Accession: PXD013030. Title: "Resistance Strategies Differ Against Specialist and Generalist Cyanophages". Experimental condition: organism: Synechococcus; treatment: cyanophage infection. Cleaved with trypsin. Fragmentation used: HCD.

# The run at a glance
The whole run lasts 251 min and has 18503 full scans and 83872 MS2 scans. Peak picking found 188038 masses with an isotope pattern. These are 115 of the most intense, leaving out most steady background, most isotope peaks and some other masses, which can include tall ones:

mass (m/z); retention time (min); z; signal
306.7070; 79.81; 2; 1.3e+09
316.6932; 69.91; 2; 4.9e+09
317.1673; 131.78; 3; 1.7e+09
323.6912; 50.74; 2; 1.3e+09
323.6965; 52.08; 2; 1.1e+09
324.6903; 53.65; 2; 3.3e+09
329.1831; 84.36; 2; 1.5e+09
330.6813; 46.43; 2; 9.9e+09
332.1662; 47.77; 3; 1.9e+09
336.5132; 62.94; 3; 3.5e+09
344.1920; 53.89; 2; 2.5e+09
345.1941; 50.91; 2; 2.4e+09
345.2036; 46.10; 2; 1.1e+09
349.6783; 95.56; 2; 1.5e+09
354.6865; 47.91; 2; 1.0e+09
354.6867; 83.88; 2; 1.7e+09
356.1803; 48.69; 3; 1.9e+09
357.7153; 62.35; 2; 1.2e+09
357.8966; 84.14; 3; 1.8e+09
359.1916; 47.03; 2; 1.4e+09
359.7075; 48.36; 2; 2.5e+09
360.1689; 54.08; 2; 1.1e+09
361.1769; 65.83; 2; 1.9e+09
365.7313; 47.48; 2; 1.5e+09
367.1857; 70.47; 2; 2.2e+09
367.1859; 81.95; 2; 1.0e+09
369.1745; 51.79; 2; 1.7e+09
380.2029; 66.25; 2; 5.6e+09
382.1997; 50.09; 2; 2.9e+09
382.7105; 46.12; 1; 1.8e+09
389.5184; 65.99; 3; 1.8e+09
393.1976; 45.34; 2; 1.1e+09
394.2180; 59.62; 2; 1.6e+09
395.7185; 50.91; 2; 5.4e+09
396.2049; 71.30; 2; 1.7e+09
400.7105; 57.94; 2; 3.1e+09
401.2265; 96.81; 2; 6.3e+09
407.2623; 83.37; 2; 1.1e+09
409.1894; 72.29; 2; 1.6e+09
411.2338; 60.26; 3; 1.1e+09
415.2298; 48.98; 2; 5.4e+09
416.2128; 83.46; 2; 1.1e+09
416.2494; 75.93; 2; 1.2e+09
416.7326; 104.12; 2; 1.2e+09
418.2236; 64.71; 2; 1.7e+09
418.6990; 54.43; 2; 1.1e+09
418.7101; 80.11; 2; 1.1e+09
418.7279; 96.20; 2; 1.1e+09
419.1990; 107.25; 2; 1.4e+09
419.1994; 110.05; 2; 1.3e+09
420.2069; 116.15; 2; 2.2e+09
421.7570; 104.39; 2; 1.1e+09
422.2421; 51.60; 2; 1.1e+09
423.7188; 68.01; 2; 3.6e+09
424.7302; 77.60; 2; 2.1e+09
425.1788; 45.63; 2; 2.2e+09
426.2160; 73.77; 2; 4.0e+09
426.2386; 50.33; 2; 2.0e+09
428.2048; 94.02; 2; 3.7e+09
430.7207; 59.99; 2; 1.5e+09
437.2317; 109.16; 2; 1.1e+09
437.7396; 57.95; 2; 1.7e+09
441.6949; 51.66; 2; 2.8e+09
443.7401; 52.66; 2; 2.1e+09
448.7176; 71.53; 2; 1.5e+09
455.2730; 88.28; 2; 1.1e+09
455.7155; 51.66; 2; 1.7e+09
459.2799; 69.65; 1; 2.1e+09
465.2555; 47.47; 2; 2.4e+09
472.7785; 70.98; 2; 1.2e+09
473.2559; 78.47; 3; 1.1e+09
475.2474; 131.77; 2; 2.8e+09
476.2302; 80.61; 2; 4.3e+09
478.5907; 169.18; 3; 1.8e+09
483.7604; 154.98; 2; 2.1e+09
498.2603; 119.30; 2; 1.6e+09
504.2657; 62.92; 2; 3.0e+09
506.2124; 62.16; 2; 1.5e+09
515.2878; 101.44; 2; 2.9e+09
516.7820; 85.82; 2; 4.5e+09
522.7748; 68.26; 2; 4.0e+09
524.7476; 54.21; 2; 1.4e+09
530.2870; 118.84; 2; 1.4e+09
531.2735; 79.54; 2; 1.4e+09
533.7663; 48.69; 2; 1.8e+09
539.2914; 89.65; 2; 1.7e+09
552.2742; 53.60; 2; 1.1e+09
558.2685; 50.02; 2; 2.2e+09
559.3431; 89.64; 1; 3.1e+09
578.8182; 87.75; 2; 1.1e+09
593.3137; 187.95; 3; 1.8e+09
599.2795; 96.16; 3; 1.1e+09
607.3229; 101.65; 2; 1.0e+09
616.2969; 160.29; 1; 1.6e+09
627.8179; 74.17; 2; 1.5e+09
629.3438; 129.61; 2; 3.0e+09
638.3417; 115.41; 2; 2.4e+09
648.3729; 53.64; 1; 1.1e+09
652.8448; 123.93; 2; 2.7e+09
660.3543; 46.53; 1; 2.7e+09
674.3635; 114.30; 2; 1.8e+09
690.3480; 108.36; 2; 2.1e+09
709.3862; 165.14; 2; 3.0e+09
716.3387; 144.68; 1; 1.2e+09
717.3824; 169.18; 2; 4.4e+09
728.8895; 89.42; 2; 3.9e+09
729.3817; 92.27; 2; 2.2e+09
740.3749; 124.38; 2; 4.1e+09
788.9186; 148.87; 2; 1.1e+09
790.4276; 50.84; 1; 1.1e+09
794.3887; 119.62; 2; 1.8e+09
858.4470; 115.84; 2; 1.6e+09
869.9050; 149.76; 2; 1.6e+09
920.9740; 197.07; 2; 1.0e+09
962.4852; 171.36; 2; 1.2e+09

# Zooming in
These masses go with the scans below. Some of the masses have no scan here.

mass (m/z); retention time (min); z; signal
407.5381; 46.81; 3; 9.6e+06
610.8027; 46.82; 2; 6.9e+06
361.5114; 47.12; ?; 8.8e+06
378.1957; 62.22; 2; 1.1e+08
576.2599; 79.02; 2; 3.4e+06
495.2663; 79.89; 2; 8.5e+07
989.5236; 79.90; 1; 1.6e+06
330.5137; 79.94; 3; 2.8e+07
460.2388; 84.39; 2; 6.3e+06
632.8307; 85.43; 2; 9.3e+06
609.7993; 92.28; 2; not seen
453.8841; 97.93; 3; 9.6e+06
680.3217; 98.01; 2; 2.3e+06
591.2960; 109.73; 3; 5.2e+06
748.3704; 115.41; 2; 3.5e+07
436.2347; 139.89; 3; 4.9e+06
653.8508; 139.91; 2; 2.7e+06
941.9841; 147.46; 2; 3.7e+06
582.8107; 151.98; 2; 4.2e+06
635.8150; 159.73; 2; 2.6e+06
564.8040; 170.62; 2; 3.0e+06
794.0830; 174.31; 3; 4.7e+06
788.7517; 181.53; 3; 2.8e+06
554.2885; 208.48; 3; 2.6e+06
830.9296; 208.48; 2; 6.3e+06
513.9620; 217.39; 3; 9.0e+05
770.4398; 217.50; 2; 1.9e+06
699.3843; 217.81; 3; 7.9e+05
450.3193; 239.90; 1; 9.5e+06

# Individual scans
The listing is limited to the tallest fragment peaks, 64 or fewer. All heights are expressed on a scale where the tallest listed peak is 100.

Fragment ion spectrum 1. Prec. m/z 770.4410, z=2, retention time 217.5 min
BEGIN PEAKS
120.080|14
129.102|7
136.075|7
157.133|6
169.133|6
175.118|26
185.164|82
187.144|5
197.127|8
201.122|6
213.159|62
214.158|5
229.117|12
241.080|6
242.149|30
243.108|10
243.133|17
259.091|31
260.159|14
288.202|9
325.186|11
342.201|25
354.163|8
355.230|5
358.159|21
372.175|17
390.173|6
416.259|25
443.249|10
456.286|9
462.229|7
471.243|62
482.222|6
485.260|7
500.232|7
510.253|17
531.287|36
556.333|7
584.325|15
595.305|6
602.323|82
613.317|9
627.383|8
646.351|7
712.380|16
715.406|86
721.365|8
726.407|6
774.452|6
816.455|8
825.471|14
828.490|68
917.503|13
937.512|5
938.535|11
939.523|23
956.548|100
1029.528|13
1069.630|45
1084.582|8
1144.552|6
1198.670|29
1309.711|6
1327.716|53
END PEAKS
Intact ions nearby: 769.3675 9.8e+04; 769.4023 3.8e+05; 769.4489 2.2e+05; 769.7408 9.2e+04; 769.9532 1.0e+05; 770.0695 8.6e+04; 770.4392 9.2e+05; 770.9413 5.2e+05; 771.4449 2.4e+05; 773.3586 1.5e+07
Call: IVEEIQLLADQLR
Estimated probability: 0.99
Not ruled out: none found
Matched peaks: 956.548 (y8); 715.406 (y6); 185.164 (a2); 602.323 (y5); 828.490 (y7); 213.159 (b2); 471.243 (b4); 1327.716 (y11); 1069.630 (y9); 531.287 (y4); 259.091 (int EE); 242.149 (int IQ); 1198.670 (y10); 175.118 (y1); 416.259 (y3); 342.201 (b3); 939.523 (y8-NH3); 358.159 (int VEE); 243.133 (int EI); 372.175 (int EEI); 712.380 (b6); 584.325 (b5); 825.471 (b7); 229.117 (int VE); 938.535 (y8-H2O); 443.249 (a4); 288.202 (y2); 354.163 (int EEI-H2O); 500.232 (int EEIQ); 556.333 (a5); 1309.711 (y11-H2O); 201.122 (int VE-CO); 241.080 (int EE-H2O); 355.230 (int IQL)

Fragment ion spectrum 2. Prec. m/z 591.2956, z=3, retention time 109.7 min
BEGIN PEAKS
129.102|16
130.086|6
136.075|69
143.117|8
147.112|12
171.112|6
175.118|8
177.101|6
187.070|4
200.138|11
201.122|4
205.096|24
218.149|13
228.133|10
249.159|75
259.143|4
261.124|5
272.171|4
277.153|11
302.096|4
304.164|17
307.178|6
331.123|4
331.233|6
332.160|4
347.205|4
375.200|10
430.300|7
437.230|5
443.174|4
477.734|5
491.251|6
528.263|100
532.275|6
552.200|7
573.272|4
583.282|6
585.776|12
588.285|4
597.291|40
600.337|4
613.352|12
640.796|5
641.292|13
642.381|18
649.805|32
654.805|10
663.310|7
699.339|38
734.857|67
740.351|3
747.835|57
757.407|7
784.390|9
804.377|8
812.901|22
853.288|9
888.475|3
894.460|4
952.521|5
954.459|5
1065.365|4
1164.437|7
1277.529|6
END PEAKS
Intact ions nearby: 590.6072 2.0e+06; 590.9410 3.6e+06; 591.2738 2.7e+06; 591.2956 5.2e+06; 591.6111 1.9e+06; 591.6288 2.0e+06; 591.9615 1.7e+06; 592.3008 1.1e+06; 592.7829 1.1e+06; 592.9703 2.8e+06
Call: FGVAVQDPETDQGRPR
Estimated probability: 0.99
Not ruled out: none found
Matched peaks: 528.263 (y9 2+); 734.857 (y13 2+); 699.339 (y12 2+); 649.805 (y11 2+); 205.096 (b2); 812.901 (y15 2+); 304.164 (b3); 641.292 (y11-NH3 2+); 613.352 (y5); 585.776 (y10 2+); 200.138 (int VQ-CO); 228.133 (int VQ); 375.200 (b4); 784.390 (y14 2+); 175.118 (y1); 143.117 (int VA-CO); 177.101 (a2); 307.178 (y5 2+); 171.112 (int VA); 640.796 (y11-H2O 2+); 347.205 (a4); 272.171 (y2); 443.174 (int DPET)

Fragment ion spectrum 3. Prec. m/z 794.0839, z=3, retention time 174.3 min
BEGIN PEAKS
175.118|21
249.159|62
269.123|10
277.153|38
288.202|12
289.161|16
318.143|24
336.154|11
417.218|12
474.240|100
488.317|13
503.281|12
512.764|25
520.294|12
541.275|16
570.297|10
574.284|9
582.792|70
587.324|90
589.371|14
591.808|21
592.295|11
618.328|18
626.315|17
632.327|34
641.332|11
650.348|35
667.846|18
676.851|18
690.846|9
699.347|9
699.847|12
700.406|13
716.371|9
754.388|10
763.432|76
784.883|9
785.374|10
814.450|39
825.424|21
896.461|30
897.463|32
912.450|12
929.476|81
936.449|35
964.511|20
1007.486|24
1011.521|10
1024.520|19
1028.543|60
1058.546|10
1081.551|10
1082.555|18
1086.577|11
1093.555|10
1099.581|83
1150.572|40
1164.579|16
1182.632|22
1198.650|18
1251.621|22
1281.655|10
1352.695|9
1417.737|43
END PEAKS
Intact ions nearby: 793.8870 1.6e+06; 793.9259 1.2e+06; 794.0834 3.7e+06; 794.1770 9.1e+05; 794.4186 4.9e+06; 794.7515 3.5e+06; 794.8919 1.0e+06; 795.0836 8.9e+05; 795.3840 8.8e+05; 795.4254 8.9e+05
Call: LM(ox)LAHTAAAQGTVAVDNILGQNR
Estimated probability: 0.99
Not ruled out: none found
Matched peaks: 474.240 (y4); 587.324 (y5); 1099.581 (y10); 929.476 (y8); 582.792 (b12-H2O 2+); 1028.543 (y9); 814.450 (y7); 650.348 (y12 2+); 632.327 (b13-H2O 2+); 897.463 (b18 2+); 896.461 (b9); 512.764 (b10 2+); 1007.486 (b10-NH3); 825.424 (b8); 175.118 (y1); 1024.520 (b10); 1082.555 (y10-NH3); 1198.650 (y11); 676.851 (b14 2+); 667.846 (b14-H2O 2+); 1164.579 (b12-H2O); 541.275 (b11 2+); 289.161 (y2); 700.406 (y6); 417.218 (y3); 912.450 (y8-NH3); 641.332 (b13 2+); 1081.551 (b11); 570.297 (y5-NH3); 754.388 (b7); 1281.655 (b13); 1011.521 (y9-NH3); 1352.695 (b14)
Probably co-isolated: TSFTGEDM(ox)LTTVLR (2+), giving 288.202 (y2); 336.154 (b3); 488.317 (y4); 964.511 (y8); 1093.555 (y9); 1150.572 (y10); 1251.621 (y11)

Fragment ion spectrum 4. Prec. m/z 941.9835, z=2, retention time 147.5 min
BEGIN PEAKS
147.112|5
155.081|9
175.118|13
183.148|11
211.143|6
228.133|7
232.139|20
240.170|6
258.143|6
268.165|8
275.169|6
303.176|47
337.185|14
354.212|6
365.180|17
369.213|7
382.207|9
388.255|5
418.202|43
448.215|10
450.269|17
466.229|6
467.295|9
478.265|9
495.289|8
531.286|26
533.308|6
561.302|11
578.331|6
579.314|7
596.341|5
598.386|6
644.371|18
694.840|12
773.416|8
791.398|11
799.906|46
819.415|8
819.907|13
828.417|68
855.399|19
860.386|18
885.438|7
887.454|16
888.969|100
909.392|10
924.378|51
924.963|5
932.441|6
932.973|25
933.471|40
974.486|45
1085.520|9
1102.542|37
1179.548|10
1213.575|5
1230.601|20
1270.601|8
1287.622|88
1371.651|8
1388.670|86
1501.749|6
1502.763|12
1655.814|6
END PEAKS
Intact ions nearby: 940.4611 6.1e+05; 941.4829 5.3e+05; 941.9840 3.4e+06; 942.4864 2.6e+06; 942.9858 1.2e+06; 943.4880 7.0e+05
Call: LNGPITGQQSNELLDAGR
Estimated probability: 0.99
Not ruled out: none found
Matched peaks: 1287.622 (y12); 1388.670 (y13); 828.417 (y16 2+); 303.176 (y3); 799.906 (y15 2+); 974.486 (y9); 418.202 (y4); 933.471 (precursor-NH3 2+); 1102.542 (y10); 531.286 (y5); 932.973 (precursor-H2O 2+); 232.139 (y2); 1230.601 (y11); 644.371 (y6); 365.180 (b4-NH3); 887.454 (y8); 819.907 (y16-NH3 2+); 175.118 (y1); 694.840 (y13 2+); 183.148 (int PI-CO); 791.398 (y15-NH3 2+); 467.295 (a5); 478.265 (b5-NH3); 1085.520 (y10-NH3); 155.081 (int GP); 382.207 (b4); 1270.601 (y12-NH3); 773.416 (y7); 819.415 (y16-H2O 2+); 268.165 (int GPI); 495.289 (b5); 1371.651 (y13-NH3); 579.314 (b6-NH3); 369.213 (int GPIT); 885.438 (y17 2+); 228.133 (b2); 1655.814 (y16); 1501.749 (y14); 578.331 (b6-H2O); 354.212 (a4); 211.143 (int PI); 1213.575 (y11-NH3); 596.341 (b6)

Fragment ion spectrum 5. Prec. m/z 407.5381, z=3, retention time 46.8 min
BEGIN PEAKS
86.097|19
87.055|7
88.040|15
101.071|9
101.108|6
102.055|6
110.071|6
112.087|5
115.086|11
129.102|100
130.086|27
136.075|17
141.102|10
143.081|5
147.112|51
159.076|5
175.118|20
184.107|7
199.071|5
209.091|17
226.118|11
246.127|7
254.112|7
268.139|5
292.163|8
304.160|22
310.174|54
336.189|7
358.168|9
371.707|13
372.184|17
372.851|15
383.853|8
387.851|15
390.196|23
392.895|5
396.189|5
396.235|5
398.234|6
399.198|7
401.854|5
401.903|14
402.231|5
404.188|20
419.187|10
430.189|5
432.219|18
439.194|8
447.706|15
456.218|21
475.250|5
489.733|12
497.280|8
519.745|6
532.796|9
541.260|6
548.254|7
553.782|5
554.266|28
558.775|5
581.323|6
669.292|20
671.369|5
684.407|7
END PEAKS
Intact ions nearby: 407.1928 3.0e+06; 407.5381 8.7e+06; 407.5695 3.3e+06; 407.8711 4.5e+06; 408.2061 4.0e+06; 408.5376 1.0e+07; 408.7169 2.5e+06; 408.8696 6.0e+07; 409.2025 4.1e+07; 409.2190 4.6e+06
Call: NKDQRPGDYK
Estimated probability: 0.99
Not ruled out: none found
Matched peaks: 129.102 (y1-H2O); 310.174 (y2); 147.112 (y1); 130.086 (y1-NH3); 390.196 (b7-NH3 2+); 456.218 (b8 2+); 432.219 (y7 2+); 136.075 (immonium Y); 372.184 (int KDQ); 447.706 (b8-NH3 2+); 88.040 (immonium D); 489.733 (y8 2+); 226.118 (b2-NH3); 358.168 (b3); 101.071 (immonium Q); 292.163 (y2-H2O); 87.055 (a1); 101.108 (immonium K); 112.087 (immonium R-NH3); 553.782 (y9 2+)

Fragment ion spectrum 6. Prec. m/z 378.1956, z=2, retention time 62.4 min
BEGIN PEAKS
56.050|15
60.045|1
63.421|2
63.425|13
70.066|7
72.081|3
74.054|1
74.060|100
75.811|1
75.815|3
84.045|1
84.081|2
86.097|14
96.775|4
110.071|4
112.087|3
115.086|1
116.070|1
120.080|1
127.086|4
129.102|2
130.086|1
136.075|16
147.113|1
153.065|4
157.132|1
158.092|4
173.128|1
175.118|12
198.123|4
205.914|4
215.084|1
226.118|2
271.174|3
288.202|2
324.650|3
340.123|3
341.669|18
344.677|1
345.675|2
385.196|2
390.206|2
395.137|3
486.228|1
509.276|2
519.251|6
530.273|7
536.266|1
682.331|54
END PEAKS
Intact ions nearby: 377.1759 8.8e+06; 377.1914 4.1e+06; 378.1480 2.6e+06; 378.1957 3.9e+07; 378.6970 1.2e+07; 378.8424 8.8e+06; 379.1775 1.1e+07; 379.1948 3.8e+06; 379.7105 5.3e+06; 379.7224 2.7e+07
Call: unknown

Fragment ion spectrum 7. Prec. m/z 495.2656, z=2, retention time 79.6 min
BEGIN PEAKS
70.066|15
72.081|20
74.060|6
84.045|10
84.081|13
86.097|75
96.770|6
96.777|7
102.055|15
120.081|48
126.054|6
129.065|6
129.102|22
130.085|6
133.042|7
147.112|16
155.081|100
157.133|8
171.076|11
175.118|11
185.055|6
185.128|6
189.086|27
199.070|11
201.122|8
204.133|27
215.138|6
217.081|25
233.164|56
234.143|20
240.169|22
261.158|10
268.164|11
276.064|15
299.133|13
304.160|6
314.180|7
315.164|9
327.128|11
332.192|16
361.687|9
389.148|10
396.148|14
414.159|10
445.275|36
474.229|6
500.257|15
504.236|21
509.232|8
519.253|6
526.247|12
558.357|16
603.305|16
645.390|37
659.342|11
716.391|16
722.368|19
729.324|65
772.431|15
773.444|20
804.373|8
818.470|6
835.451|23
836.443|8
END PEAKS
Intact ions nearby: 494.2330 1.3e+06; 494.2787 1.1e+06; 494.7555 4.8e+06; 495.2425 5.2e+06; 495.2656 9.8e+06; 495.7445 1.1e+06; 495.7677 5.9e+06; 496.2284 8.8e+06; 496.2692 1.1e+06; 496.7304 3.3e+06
Call: ESGASIIQGK
Estimated probability: 0.99
Not ruled out: none found
Matched peaks: 86.097 (immonium L/I); 645.390 (y6); 445.275 (y4); 189.086 (a2); 204.133 (y2); 217.081 (b2); 129.102 (y1-H2O); 773.444 (y8); 147.112 (y1); 332.192 (y3); 558.357 (y5); 102.055 (a1); 84.081 (immonium K-NH3); 199.070 (b2-H2O); 327.128 (b4-H2O); 84.045 (immonium E-H2O); 414.159 (b5-H2O); 315.164 (y3-NH3); 314.180 (y3-H2O); 130.085 (y1-NH3)

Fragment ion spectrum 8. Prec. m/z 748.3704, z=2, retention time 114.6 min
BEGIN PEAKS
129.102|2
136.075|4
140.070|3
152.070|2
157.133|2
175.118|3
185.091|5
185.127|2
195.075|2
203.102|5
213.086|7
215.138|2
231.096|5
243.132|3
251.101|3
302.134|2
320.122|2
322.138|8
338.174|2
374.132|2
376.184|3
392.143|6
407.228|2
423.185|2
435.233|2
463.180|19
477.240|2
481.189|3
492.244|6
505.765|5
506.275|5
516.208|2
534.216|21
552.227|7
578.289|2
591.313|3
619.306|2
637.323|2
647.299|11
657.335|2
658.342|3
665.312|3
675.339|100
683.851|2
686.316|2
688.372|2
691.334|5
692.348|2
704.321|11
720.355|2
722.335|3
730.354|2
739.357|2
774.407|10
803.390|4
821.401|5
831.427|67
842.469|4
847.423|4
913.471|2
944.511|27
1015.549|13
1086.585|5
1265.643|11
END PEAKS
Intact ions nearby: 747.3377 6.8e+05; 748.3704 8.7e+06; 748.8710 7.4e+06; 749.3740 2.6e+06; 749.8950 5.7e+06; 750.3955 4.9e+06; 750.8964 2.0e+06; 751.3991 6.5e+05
Call: unknown

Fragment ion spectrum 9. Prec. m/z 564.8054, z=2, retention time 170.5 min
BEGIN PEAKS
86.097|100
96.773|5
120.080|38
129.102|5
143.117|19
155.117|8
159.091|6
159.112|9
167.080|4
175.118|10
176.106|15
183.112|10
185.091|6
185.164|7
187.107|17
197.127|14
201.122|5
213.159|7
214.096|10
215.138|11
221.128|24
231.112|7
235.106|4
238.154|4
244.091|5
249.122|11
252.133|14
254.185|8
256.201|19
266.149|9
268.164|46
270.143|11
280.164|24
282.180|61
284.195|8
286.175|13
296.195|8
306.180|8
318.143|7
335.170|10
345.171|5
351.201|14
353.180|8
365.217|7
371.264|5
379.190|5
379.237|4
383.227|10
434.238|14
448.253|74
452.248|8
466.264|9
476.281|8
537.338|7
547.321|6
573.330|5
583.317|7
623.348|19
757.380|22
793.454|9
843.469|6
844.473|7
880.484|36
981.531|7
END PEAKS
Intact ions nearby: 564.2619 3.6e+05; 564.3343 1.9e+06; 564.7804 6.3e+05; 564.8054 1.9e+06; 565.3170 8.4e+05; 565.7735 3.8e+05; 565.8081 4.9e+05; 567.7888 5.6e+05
Call: FTSGLFTSLR
Estimated probability: 0.99
Not ruled out: none found
Matched peaks: 86.097 (immonium L/I); 120.080 (immonium F); 880.484 (y8); 221.128 (a2); 623.348 (y5); 249.122 (b2); 175.118 (y1); 793.454 (y7); 476.281 (y4); 981.531 (y9); 231.112 (b2-H2O); 318.143 (b3-H2O)

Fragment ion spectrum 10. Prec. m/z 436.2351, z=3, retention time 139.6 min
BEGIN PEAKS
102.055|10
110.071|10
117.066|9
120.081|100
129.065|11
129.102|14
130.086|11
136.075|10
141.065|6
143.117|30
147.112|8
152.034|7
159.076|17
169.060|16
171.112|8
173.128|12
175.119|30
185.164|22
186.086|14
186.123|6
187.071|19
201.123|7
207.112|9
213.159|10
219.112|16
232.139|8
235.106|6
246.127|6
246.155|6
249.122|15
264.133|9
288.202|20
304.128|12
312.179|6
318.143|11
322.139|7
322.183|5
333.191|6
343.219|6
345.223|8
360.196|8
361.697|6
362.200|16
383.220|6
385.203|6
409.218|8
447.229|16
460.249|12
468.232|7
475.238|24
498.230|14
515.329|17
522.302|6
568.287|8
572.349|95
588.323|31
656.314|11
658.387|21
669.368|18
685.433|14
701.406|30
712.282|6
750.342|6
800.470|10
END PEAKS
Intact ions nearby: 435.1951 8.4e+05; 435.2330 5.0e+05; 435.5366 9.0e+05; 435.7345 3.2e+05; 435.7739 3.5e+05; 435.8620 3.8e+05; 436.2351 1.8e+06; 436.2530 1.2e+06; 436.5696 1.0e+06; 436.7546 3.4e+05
Call: GQSSFVILYHR
Estimated probability: 0.99
Not ruled out: none found
Matched peaks: 120.081 (immonium F); 588.323 (y4); 175.119 (y1); 701.406 (y5); 475.238 (y3); 169.060 (b2-NH3); 186.086 (b2); 304.128 (int SSF-H2O); 110.071 (immonium H); 800.470 (y6); 136.075 (immonium Y); 322.139 (int SSF); 312.179 (y2)
Probably co-isolated: DAIGGLIGR (2+), giving 187.071 (b2); 232.139 (y2); 345.223 (y3); 515.329 (y5); 572.349 (y6); 685.433 (y7)

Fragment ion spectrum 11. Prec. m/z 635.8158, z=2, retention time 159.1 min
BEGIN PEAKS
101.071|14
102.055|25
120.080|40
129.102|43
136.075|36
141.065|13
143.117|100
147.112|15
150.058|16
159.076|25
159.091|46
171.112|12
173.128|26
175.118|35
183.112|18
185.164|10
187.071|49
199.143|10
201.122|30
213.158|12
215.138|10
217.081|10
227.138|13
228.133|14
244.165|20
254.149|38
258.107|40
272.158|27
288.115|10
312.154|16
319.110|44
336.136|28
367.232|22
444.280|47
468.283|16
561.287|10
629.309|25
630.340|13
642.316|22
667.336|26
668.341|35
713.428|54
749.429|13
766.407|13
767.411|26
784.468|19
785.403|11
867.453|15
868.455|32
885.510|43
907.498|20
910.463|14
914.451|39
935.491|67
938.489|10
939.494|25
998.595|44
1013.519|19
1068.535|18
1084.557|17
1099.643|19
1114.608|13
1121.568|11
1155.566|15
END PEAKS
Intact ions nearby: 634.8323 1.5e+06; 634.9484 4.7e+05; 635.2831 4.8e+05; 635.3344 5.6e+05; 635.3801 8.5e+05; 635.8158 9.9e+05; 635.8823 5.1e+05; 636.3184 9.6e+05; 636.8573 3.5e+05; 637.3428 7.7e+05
Call: GEAVERPPVWM
Estimated probability: 0.99
Not ruled out: none found
Matched peaks: 935.491 (b9); 187.071 (b2); 159.091 (immonium W); 258.107 (b3); 914.451 (y7); 336.136 (y2); 102.055 (immonium E); 629.309 (y5); 159.076 (a2); 642.316 (b6); 907.498 (a9); 1013.519 (y8); 1084.557 (y9); 150.058 (y1); 785.403 (y6); 1121.568 (b10); 561.287 (b10 2+)

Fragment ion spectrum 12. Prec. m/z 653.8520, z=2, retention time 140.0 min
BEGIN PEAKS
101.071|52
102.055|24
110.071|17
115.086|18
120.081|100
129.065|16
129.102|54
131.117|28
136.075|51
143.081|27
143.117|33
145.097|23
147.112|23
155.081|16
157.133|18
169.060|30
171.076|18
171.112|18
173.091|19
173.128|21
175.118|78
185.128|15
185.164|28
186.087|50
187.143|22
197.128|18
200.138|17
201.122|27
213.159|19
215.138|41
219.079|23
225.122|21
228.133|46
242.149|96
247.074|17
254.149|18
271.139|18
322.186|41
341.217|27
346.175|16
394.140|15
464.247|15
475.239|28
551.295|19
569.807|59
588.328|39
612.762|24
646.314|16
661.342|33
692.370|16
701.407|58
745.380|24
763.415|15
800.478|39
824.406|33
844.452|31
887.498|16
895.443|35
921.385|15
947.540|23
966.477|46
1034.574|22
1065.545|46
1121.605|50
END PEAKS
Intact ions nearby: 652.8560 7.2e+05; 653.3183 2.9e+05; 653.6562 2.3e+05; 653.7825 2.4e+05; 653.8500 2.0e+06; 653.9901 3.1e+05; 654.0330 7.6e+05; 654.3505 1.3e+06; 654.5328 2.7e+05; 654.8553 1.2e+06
Same neutral mass as scan 10, in a different charge state and at about the same time. Recurring here: that scan's b2, y1, y3, y4, y5 and y6.
Call: GQSSFVILYHR
Estimated probability: 0.90
Not ruled out: none found
Matched peaks: 120.081 (immonium F); 175.118 (y1); 701.407 (y5); 101.071 (immonium Q); 136.075 (immonium Y); 186.087 (b2); 1121.605 (y9); 800.478 (y6); 588.328 (y4); 169.060 (b2-NH3); 475.239 (y3); 947.540 (y7); 1034.574 (y8); 110.071 (immonium H)
Probably co-isolated: LQVAAYGAMQVR (2+), giving 242.149 (b2); 341.217 (b3); 661.342 (y6); 824.406 (y7); 895.443 (y8); 966.477 (y9); 1065.545 (y10)

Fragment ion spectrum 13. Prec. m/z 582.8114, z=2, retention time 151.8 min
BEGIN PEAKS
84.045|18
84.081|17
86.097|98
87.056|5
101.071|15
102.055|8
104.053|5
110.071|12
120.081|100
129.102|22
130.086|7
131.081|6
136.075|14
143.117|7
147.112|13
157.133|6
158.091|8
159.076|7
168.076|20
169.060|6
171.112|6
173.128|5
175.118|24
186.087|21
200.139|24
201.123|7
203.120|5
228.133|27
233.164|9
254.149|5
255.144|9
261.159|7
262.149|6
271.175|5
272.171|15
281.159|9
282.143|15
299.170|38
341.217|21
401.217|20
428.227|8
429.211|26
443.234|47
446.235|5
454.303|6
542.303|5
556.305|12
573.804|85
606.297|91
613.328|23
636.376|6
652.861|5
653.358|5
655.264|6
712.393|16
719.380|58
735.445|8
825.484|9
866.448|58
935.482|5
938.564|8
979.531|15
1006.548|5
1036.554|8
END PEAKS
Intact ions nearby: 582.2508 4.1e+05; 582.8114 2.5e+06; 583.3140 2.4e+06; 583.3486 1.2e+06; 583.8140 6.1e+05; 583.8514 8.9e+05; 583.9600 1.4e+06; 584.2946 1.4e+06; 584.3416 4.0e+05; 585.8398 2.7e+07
Call: QGLFLYGNPR
Estimated probability: 0.99
Not ruled out: none found
Matched peaks: 120.081 (immonium F); 86.097 (immonium L/I); 606.297 (y5); 573.804 (precursor-H2O 2+); 719.380 (y6); 866.448 (y7); 443.234 (y4); 299.170 (b3); 429.211 (b4-NH3); 175.118 (y1); 186.087 (b2); 168.076 (b2-H2O); 84.045 (immonium Q-NH3); 101.071 (a1); 282.143 (b3-NH3); 979.531 (y8); 272.171 (y2); 136.075 (immonium Y); 233.164 (int LF-CO); 281.159 (b3-H2O); 255.144 (y2-NH3); 428.227 (b4-H2O); 1036.554 (y9); 158.091 (a2); 261.159 (int LF); 143.117 (int GL-CO); 169.060 (b2-NH3); 171.112 (int GL); 446.235 (b4); 87.056 (immonium N); 271.175 (a3)

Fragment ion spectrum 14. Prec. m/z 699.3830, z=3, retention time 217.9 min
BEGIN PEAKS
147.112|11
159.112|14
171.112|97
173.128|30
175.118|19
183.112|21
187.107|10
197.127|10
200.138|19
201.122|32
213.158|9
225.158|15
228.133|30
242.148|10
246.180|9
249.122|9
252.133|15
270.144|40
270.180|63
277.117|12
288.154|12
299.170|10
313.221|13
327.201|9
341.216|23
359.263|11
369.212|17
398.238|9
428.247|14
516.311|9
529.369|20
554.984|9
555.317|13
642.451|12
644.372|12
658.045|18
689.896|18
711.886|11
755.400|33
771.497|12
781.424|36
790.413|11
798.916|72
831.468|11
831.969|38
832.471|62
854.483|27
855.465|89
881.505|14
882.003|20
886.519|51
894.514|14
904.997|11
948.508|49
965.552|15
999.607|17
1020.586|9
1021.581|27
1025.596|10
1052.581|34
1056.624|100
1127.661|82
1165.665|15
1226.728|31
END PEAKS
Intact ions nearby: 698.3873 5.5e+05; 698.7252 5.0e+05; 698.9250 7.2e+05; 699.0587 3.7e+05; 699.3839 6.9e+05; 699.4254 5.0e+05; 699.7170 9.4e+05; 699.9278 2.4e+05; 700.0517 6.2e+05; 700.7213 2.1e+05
Call: VTSVLSSEQLSAIHQLLDR
Estimated probability: 0.99
Not ruled out: none found
Matched peaks: 855.465 (y15 2+); 798.916 (y14 2+); 948.508 (y17 2+); 270.144 (b3-H2O); 781.424 (y6); 1052.581 (y9); 755.400 (y13 2+); 201.122 (b2); 173.128 (a2); 183.112 (b2-H2O); 175.118 (y1); 369.212 (b4-H2O); 965.552 (y8); 1165.665 (y10); 894.514 (y7); 288.154 (b3); 644.372 (y5); 711.886 (y12 2+); 904.997 (y16 2+); 790.413 (y14-NH3 2+); 516.311 (y4)
Probably co-isolated: AVVAGLDELGLLVK (2+), giving 147.112 (y1); 171.112 (b2); 246.180 (y2); 270.180 (b3); 341.216 (b4); 359.263 (y3); 398.238 (b5); 529.369 (y5); 642.451 (y6); 771.497 (y7); 886.519 (y8); 999.607 (y9); 1056.624 (y10); 1127.661 (y11); 1226.728 (y12)

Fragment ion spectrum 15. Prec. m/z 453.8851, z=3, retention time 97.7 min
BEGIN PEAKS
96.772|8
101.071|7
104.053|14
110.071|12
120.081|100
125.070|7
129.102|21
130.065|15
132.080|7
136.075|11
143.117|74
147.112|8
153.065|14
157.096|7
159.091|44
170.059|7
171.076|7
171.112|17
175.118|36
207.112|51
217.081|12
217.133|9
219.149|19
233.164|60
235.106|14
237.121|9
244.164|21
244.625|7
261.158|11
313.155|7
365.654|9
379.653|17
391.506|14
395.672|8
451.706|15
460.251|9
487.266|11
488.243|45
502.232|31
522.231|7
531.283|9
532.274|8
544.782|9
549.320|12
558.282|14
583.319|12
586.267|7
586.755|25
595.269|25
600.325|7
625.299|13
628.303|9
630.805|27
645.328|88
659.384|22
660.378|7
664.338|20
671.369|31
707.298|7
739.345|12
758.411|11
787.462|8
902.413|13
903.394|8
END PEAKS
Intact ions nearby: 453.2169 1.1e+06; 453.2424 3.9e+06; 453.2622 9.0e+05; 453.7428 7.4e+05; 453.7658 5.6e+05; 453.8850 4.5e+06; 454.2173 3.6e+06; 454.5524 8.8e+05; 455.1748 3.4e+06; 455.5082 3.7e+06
Call: AVWTYNHPSER
Estimated probability: 0.99
Not ruled out: none found
Matched peaks: 143.117 (a2); 488.243 (y4); 159.091 (immonium W); 175.118 (y1); 502.232 (y8 2+); 595.269 (y9 2+); 586.755 (y9-NH3 2+); 171.112 (b2); 451.706 (y7 2+); 625.299 (y5); 902.413 (y7); 739.345 (y6); 110.071 (immonium H); 136.075 (immonium Y); 586.267 (y9-H2O 2+); 313.155 (y5 2+); 244.625 (y4 2+)

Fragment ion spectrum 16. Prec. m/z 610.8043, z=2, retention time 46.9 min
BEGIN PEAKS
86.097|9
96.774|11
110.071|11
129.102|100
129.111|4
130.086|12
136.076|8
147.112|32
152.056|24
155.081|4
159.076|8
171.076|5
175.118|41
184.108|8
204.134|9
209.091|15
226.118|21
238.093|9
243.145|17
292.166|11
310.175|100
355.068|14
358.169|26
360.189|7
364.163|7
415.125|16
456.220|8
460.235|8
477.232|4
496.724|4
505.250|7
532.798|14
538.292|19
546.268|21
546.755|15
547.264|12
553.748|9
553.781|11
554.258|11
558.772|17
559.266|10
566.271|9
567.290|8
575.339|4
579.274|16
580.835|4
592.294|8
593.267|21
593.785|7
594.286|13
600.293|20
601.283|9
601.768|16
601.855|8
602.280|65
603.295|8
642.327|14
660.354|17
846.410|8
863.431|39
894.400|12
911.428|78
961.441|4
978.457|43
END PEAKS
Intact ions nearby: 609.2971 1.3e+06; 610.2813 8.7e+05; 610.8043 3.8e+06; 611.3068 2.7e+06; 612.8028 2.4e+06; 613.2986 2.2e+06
The same neutral mass as scan 5, in a different charge state and at about the same time. Recurring here: scan 5's b3, b8 2+, y1, y2 and y9 2+.
Call: NKDQRPGDYK
Estimated probability: 0.99
Not ruled out: none found
Matched peaks: 129.102 (y1-H2O); 310.175 (y2); 911.428 (b8); 978.457 (y8); 863.431 (y7); 147.112 (y1); 358.169 (b3); 226.118 (b2-NH3); 243.145 (b2); 579.274 (y5); 642.327 (b5); 130.086 (y1-NH3); 894.400 (b8-NH3); 553.781 (y9 2+); 292.166 (y2-H2O); 456.220 (b8 2+); 136.076 (immonium Y); 846.410 (y7-NH3); 961.441 (y8-NH3); 155.081 (int PG); 129.111 (immonium R)

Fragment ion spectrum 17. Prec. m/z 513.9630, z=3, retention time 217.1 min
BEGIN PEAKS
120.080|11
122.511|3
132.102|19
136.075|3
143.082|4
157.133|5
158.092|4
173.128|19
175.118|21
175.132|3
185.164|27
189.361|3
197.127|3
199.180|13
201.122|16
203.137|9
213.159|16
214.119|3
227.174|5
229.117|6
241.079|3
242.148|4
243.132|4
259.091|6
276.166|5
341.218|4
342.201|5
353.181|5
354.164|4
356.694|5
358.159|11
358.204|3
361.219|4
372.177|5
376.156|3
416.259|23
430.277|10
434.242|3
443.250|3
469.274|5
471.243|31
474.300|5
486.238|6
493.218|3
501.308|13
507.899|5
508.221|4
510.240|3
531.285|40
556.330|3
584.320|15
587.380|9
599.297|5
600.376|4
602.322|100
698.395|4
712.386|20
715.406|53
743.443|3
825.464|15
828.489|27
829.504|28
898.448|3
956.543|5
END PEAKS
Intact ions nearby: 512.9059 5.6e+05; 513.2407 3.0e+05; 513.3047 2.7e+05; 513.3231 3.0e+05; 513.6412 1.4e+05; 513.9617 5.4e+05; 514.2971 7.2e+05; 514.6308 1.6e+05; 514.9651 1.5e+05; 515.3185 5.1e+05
Same neutral mass as scan 1, in a different charge state and at about the same time. Shared peaks include that scan's b7, y1, y3, y4, y5, y6, y7 and y8.
Call: IVEEIQLLADQLR
Estimated probability: 0.99
Not ruled out: none found
Matched peaks: 602.322 (y5); 715.406 (y6); 531.285 (y4); 471.243 (b4); 828.489 (y7); 185.164 (a2); 416.259 (y3); 175.118 (y1); 712.386 (b6); 213.159 (b2); 201.122 (int VE-CO); 825.464 (b7); 584.320 (b5); 199.180 (int LL-CO); 358.159 (int VEE); 259.091 (int EE); 229.117 (int VE); 956.543 (y8); 372.177 (int EEI); 227.174 (int LL); 342.201 (b3); 243.132 (int EI); 354.164 (int EEI-H2O); 158.092 (y1-NH3); 242.148 (int IQ); 556.330 (a5); 443.250 (a4); 358.204 (y6 2+); 241.079 (int EE-H2O)

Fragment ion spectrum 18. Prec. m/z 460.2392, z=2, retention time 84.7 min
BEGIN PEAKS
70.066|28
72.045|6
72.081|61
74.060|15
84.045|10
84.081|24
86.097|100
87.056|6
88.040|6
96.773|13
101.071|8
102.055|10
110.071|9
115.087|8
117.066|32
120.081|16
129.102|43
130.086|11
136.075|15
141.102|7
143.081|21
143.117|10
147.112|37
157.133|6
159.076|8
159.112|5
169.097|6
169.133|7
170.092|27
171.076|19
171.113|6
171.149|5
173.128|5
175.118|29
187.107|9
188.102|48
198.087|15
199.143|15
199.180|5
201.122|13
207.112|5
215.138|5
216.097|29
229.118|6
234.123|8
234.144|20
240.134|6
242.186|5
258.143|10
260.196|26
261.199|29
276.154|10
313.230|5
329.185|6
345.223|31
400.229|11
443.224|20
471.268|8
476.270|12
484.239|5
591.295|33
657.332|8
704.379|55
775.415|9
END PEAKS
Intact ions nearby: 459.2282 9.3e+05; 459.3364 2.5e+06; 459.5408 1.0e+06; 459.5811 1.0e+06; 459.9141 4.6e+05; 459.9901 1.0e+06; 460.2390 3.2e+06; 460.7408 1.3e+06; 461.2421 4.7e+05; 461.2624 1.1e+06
Call: (cam)-SAIDSIEK
Estimated probability: 0.85
Not ruled out: none of these 0.15
Matched peaks: 86.097 (immonium L/I); 704.379 (y6); 188.102 (a2); 129.102 (y1-H2O); 147.112 (y1); 591.295 (y5); 117.066 (a1); 216.097 (b2); 84.081 (immonium K-NH3); 198.087 (b2-H2O); 476.270 (y4); 130.086 (y1-NH3); 276.154 (y2); 84.045 (immonium E-H2O); 258.143 (y2-H2O); 102.055 (immonium E); 775.415 (y7); 88.040 (immonium D)

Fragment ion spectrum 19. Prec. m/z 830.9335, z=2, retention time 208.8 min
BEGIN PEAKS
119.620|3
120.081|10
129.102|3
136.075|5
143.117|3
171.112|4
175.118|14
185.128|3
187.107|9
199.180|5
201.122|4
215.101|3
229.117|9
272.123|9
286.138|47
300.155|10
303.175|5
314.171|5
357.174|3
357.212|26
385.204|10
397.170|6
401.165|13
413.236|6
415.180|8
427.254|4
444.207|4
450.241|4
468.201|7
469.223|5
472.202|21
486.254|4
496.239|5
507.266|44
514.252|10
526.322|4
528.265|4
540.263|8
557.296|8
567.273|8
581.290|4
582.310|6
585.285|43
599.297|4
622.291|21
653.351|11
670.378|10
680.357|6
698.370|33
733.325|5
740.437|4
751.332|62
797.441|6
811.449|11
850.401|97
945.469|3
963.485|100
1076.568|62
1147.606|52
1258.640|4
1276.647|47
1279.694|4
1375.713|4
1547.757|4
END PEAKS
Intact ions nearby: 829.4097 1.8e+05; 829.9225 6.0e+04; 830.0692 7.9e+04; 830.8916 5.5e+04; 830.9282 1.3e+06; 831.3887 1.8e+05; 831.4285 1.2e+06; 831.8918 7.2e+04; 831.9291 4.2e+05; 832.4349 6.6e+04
Call: IGDVEALLVEDGFQR
Estimated probability: 0.99
Not ruled out: none found
Matched peaks: 963.485 (y8); 850.401 (y7); 751.332 (y6); 1076.568 (y9); 1147.606 (y10); 286.138 (b3); 1276.647 (y11); 507.266 (y4); 585.285 (b6); 698.370 (b7); 357.212 (a4); 622.291 (y5); 175.118 (y1); 401.165 (int GDVE); 811.449 (b8); 120.081 (immonium F); 385.204 (b4); 300.155 (int VEA); 670.378 (a7); 514.252 (b5); 229.117 (int VE); 187.107 (int DV-CO); 272.123 (int GDV); 567.273 (b6-H2O); 415.180 (int DVEA); 413.236 (int VEAL); 680.357 (b7-H2O); 496.239 (b5-H2O); 733.325 (y6-H2O); 303.175 (y2); 314.171 (int EAL); 1547.757 (y14); 1375.713 (y12); 171.112 (b2); 427.254 (int EALL); 1258.640 (y11-H2O); 486.254 (a5); 201.122 (int VE-CO); 450.241 (y3); 215.101 (int DV); 185.128 (int AL); 143.117 (a2); 945.469 (y8-H2O)

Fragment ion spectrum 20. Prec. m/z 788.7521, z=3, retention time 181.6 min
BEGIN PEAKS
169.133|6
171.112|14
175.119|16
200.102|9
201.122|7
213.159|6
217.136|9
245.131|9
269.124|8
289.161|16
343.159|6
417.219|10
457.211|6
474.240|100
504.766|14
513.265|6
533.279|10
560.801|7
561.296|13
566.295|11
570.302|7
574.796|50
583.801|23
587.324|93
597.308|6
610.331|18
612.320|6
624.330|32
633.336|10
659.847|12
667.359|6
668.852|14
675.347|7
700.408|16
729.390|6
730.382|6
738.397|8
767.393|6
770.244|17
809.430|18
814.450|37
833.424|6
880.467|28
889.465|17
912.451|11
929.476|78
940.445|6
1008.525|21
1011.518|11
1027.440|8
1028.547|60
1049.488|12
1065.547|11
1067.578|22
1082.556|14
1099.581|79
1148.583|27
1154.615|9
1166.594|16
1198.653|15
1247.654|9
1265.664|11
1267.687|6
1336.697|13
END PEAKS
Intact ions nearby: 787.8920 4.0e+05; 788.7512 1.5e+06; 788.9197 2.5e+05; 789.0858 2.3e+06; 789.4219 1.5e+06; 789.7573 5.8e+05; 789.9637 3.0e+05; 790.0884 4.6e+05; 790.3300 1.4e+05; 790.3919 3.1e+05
Relative to scan 3, the neutral mass is about 16.00 Da lighter. The peaks in common include that scan's y4, y5, y6, y7, y8, y9, y10 and y11. Moved by the same mass, divided by the ion's charge: that scan's b7 to 738.397, b8 to 809.430, b9 to 880.467, b10 to 1008.525, b10 2+ to 504.766.
Call: LMLAHTAAAQGTVAVDNILGQNR
Estimated probability: 0.99
Not ruled out: none found
Matched peaks: 474.240 (y4); 587.324 (y5); 1099.581 (y10); 929.476 (y8); 1028.547 (y9); 574.796 (b12-H2O 2+); 814.450 (y7); 624.330 (b13-H2O 2+); 880.467 (b9); 1148.583 (b12-H2O); 583.801 (b12 2+); 1008.525 (b10); 809.430 (b8); 889.465 (b18 2+); 700.408 (y6); 289.161 (y2); 175.119 (y1); 1166.594 (b12); 1198.653 (y11); 668.852 (b14 2+); 504.766 (b10 2+); 1082.556 (y10-NH3); 171.112 (int VA); 1336.697 (b14); 659.847 (b14-H2O 2+); 912.451 (y8-NH3); 1065.547 (b11); 1265.664 (b13); 1011.518 (y9-NH3); 633.336 (b13 2+); 533.279 (b11 2+); 417.219 (y3); 200.102 (int AQ); 245.131 (b2); 217.136 (a2); 1247.654 (b13-H2O); 738.397 (b7); 570.302 (y5-NH3); 201.122 (int TV); 767.393 (b16-NH3 2+); 343.159 (int DNI); 457.211 (y4-NH3); 667.359 (b6)

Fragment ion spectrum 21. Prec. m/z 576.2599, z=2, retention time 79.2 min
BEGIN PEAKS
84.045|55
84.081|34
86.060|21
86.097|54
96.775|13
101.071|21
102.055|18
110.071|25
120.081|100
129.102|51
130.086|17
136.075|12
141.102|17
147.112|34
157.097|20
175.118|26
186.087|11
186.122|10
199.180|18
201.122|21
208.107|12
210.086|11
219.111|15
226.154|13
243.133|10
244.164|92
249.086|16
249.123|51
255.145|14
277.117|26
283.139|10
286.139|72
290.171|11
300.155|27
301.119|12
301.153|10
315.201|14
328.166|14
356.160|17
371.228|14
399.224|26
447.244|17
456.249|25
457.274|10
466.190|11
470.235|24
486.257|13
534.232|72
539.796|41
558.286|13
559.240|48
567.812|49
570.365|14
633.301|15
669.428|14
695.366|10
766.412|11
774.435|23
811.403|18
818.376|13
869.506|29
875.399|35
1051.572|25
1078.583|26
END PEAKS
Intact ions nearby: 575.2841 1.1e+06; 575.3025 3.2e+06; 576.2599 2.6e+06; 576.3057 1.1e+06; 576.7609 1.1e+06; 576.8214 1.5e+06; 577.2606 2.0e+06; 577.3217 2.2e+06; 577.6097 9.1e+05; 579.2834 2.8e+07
Call: FEGNAVPM(ox)DR
Estimated probability: 0.99
Not ruled out: none found
Matched peaks: 120.081 (immonium F); 534.232 (y4); 84.045 (immonium E-H2O); 249.123 (a2); 875.399 (y8); 175.118 (y1); 277.117 (b2); 470.235 (y4-CH4SO); 811.403 (y8-CH4SO); 102.055 (immonium E); 633.301 (y5); 818.376 (y7)

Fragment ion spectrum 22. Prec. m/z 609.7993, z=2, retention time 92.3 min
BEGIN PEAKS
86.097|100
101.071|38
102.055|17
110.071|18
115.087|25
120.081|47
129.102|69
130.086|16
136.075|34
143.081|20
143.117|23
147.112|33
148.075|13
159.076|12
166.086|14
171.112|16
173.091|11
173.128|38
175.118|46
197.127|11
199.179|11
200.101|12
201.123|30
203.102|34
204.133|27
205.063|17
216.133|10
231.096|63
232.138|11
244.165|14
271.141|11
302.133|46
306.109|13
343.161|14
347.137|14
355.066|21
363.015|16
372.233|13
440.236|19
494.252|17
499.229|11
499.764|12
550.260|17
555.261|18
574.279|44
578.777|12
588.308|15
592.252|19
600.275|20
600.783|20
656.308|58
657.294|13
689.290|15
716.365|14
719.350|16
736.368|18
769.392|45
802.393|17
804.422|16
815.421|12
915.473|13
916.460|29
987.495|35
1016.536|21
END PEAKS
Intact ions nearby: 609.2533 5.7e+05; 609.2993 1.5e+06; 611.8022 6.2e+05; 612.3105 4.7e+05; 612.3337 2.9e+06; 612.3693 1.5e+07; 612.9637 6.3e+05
Call: no peptide assigned

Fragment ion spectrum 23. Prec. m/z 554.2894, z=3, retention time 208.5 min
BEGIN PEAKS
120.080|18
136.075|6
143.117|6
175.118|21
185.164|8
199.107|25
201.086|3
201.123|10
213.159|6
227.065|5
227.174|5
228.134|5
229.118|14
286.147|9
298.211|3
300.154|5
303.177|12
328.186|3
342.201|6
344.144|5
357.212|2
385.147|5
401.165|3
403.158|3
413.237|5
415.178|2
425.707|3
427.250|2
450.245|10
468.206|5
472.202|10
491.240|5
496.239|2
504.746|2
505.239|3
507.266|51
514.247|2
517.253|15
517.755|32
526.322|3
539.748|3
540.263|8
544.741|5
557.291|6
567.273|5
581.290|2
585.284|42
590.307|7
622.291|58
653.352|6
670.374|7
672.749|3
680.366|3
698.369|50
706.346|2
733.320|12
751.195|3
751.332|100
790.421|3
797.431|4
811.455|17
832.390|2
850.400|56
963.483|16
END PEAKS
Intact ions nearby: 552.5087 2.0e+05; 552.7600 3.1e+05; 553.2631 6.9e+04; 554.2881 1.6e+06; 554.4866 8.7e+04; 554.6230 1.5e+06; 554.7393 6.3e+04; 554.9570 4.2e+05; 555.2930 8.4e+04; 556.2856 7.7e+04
Same neutral mass as scan 19, at another charge and at about the same time. The peaks in common include that scan's y1, y2, y3, y4, y5, y6, y7 and y8.
Call: IGDVEALLVEDGFQR
Estimated probability: 0.98
Not ruled out: none found
Matched peaks: 751.332 (y6); 622.291 (y5); 850.400 (y7); 507.266 (y4); 698.369 (b7); 585.284 (b6); 175.118 (y1); 120.080 (immonium F); 811.455 (b8); 963.483 (y8); 229.118 (int VE); 733.320 (y6-H2O); 303.177 (y2); 201.123 (int VE-CO); 450.245 (y3); 286.147 (y2-NH3); 185.164 (int LV-CO); 670.374 (a7); 557.291 (a6); 213.159 (int LV); 143.117 (a2); 342.201 (int LVE); 567.273 (b6-H2O); 413.237 (int VEAL); 227.174 (int LL); 300.154 (int VEA); 344.144 (int DVE); 680.366 (b7-H2O); 425.707 (y7 2+); 201.086 (int EA); 298.211 (int ALL); 401.165 (int GDVE); 415.178 (int DVEA); 514.247 (b5); 427.250 (int EALL); 832.390 (y7-H2O); 496.239 (b5-H2O)

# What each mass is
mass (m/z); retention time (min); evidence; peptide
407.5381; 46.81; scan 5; NKDQRPGDYK
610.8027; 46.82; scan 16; NKDQRPGDYK
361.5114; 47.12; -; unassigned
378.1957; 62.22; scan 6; unassigned
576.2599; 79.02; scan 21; FEGNAVPM(ox)DR
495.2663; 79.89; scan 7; ESGASIIQGK
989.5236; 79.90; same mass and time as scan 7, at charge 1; ESGASIIQGK
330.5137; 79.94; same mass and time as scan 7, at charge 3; ESGASIIQGK
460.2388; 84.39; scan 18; (cam)-SAIDSIEK
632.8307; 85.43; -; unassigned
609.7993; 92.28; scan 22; unassigned
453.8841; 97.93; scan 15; AVWTYNHPSER
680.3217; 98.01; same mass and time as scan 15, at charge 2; AVWTYNHPSER
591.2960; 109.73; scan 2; FGVAVQDPETDQGRPR
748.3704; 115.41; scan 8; unassigned
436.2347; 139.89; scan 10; GQSSFVILYHR
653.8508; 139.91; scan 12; GQSSFVILYHR
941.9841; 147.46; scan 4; LNGPITGQQSNELLDAGR
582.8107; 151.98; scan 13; QGLFLYGNPR
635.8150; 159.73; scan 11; GEAVERPPVWM
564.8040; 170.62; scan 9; FTSGLFTSLR
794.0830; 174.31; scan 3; LM(ox)LAHTAAAQGTVAVDNILGQNR
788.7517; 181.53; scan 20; LMLAHTAAAQGTVAVDNILGQNR
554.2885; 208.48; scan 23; IGDVEALLVEDGFQR
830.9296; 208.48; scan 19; IGDVEALLVEDGFQR
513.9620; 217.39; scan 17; IVEEIQLLADQLR
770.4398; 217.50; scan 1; IVEEIQLLADQLR
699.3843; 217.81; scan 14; VTSVLSSEQLSAIHQLLDR
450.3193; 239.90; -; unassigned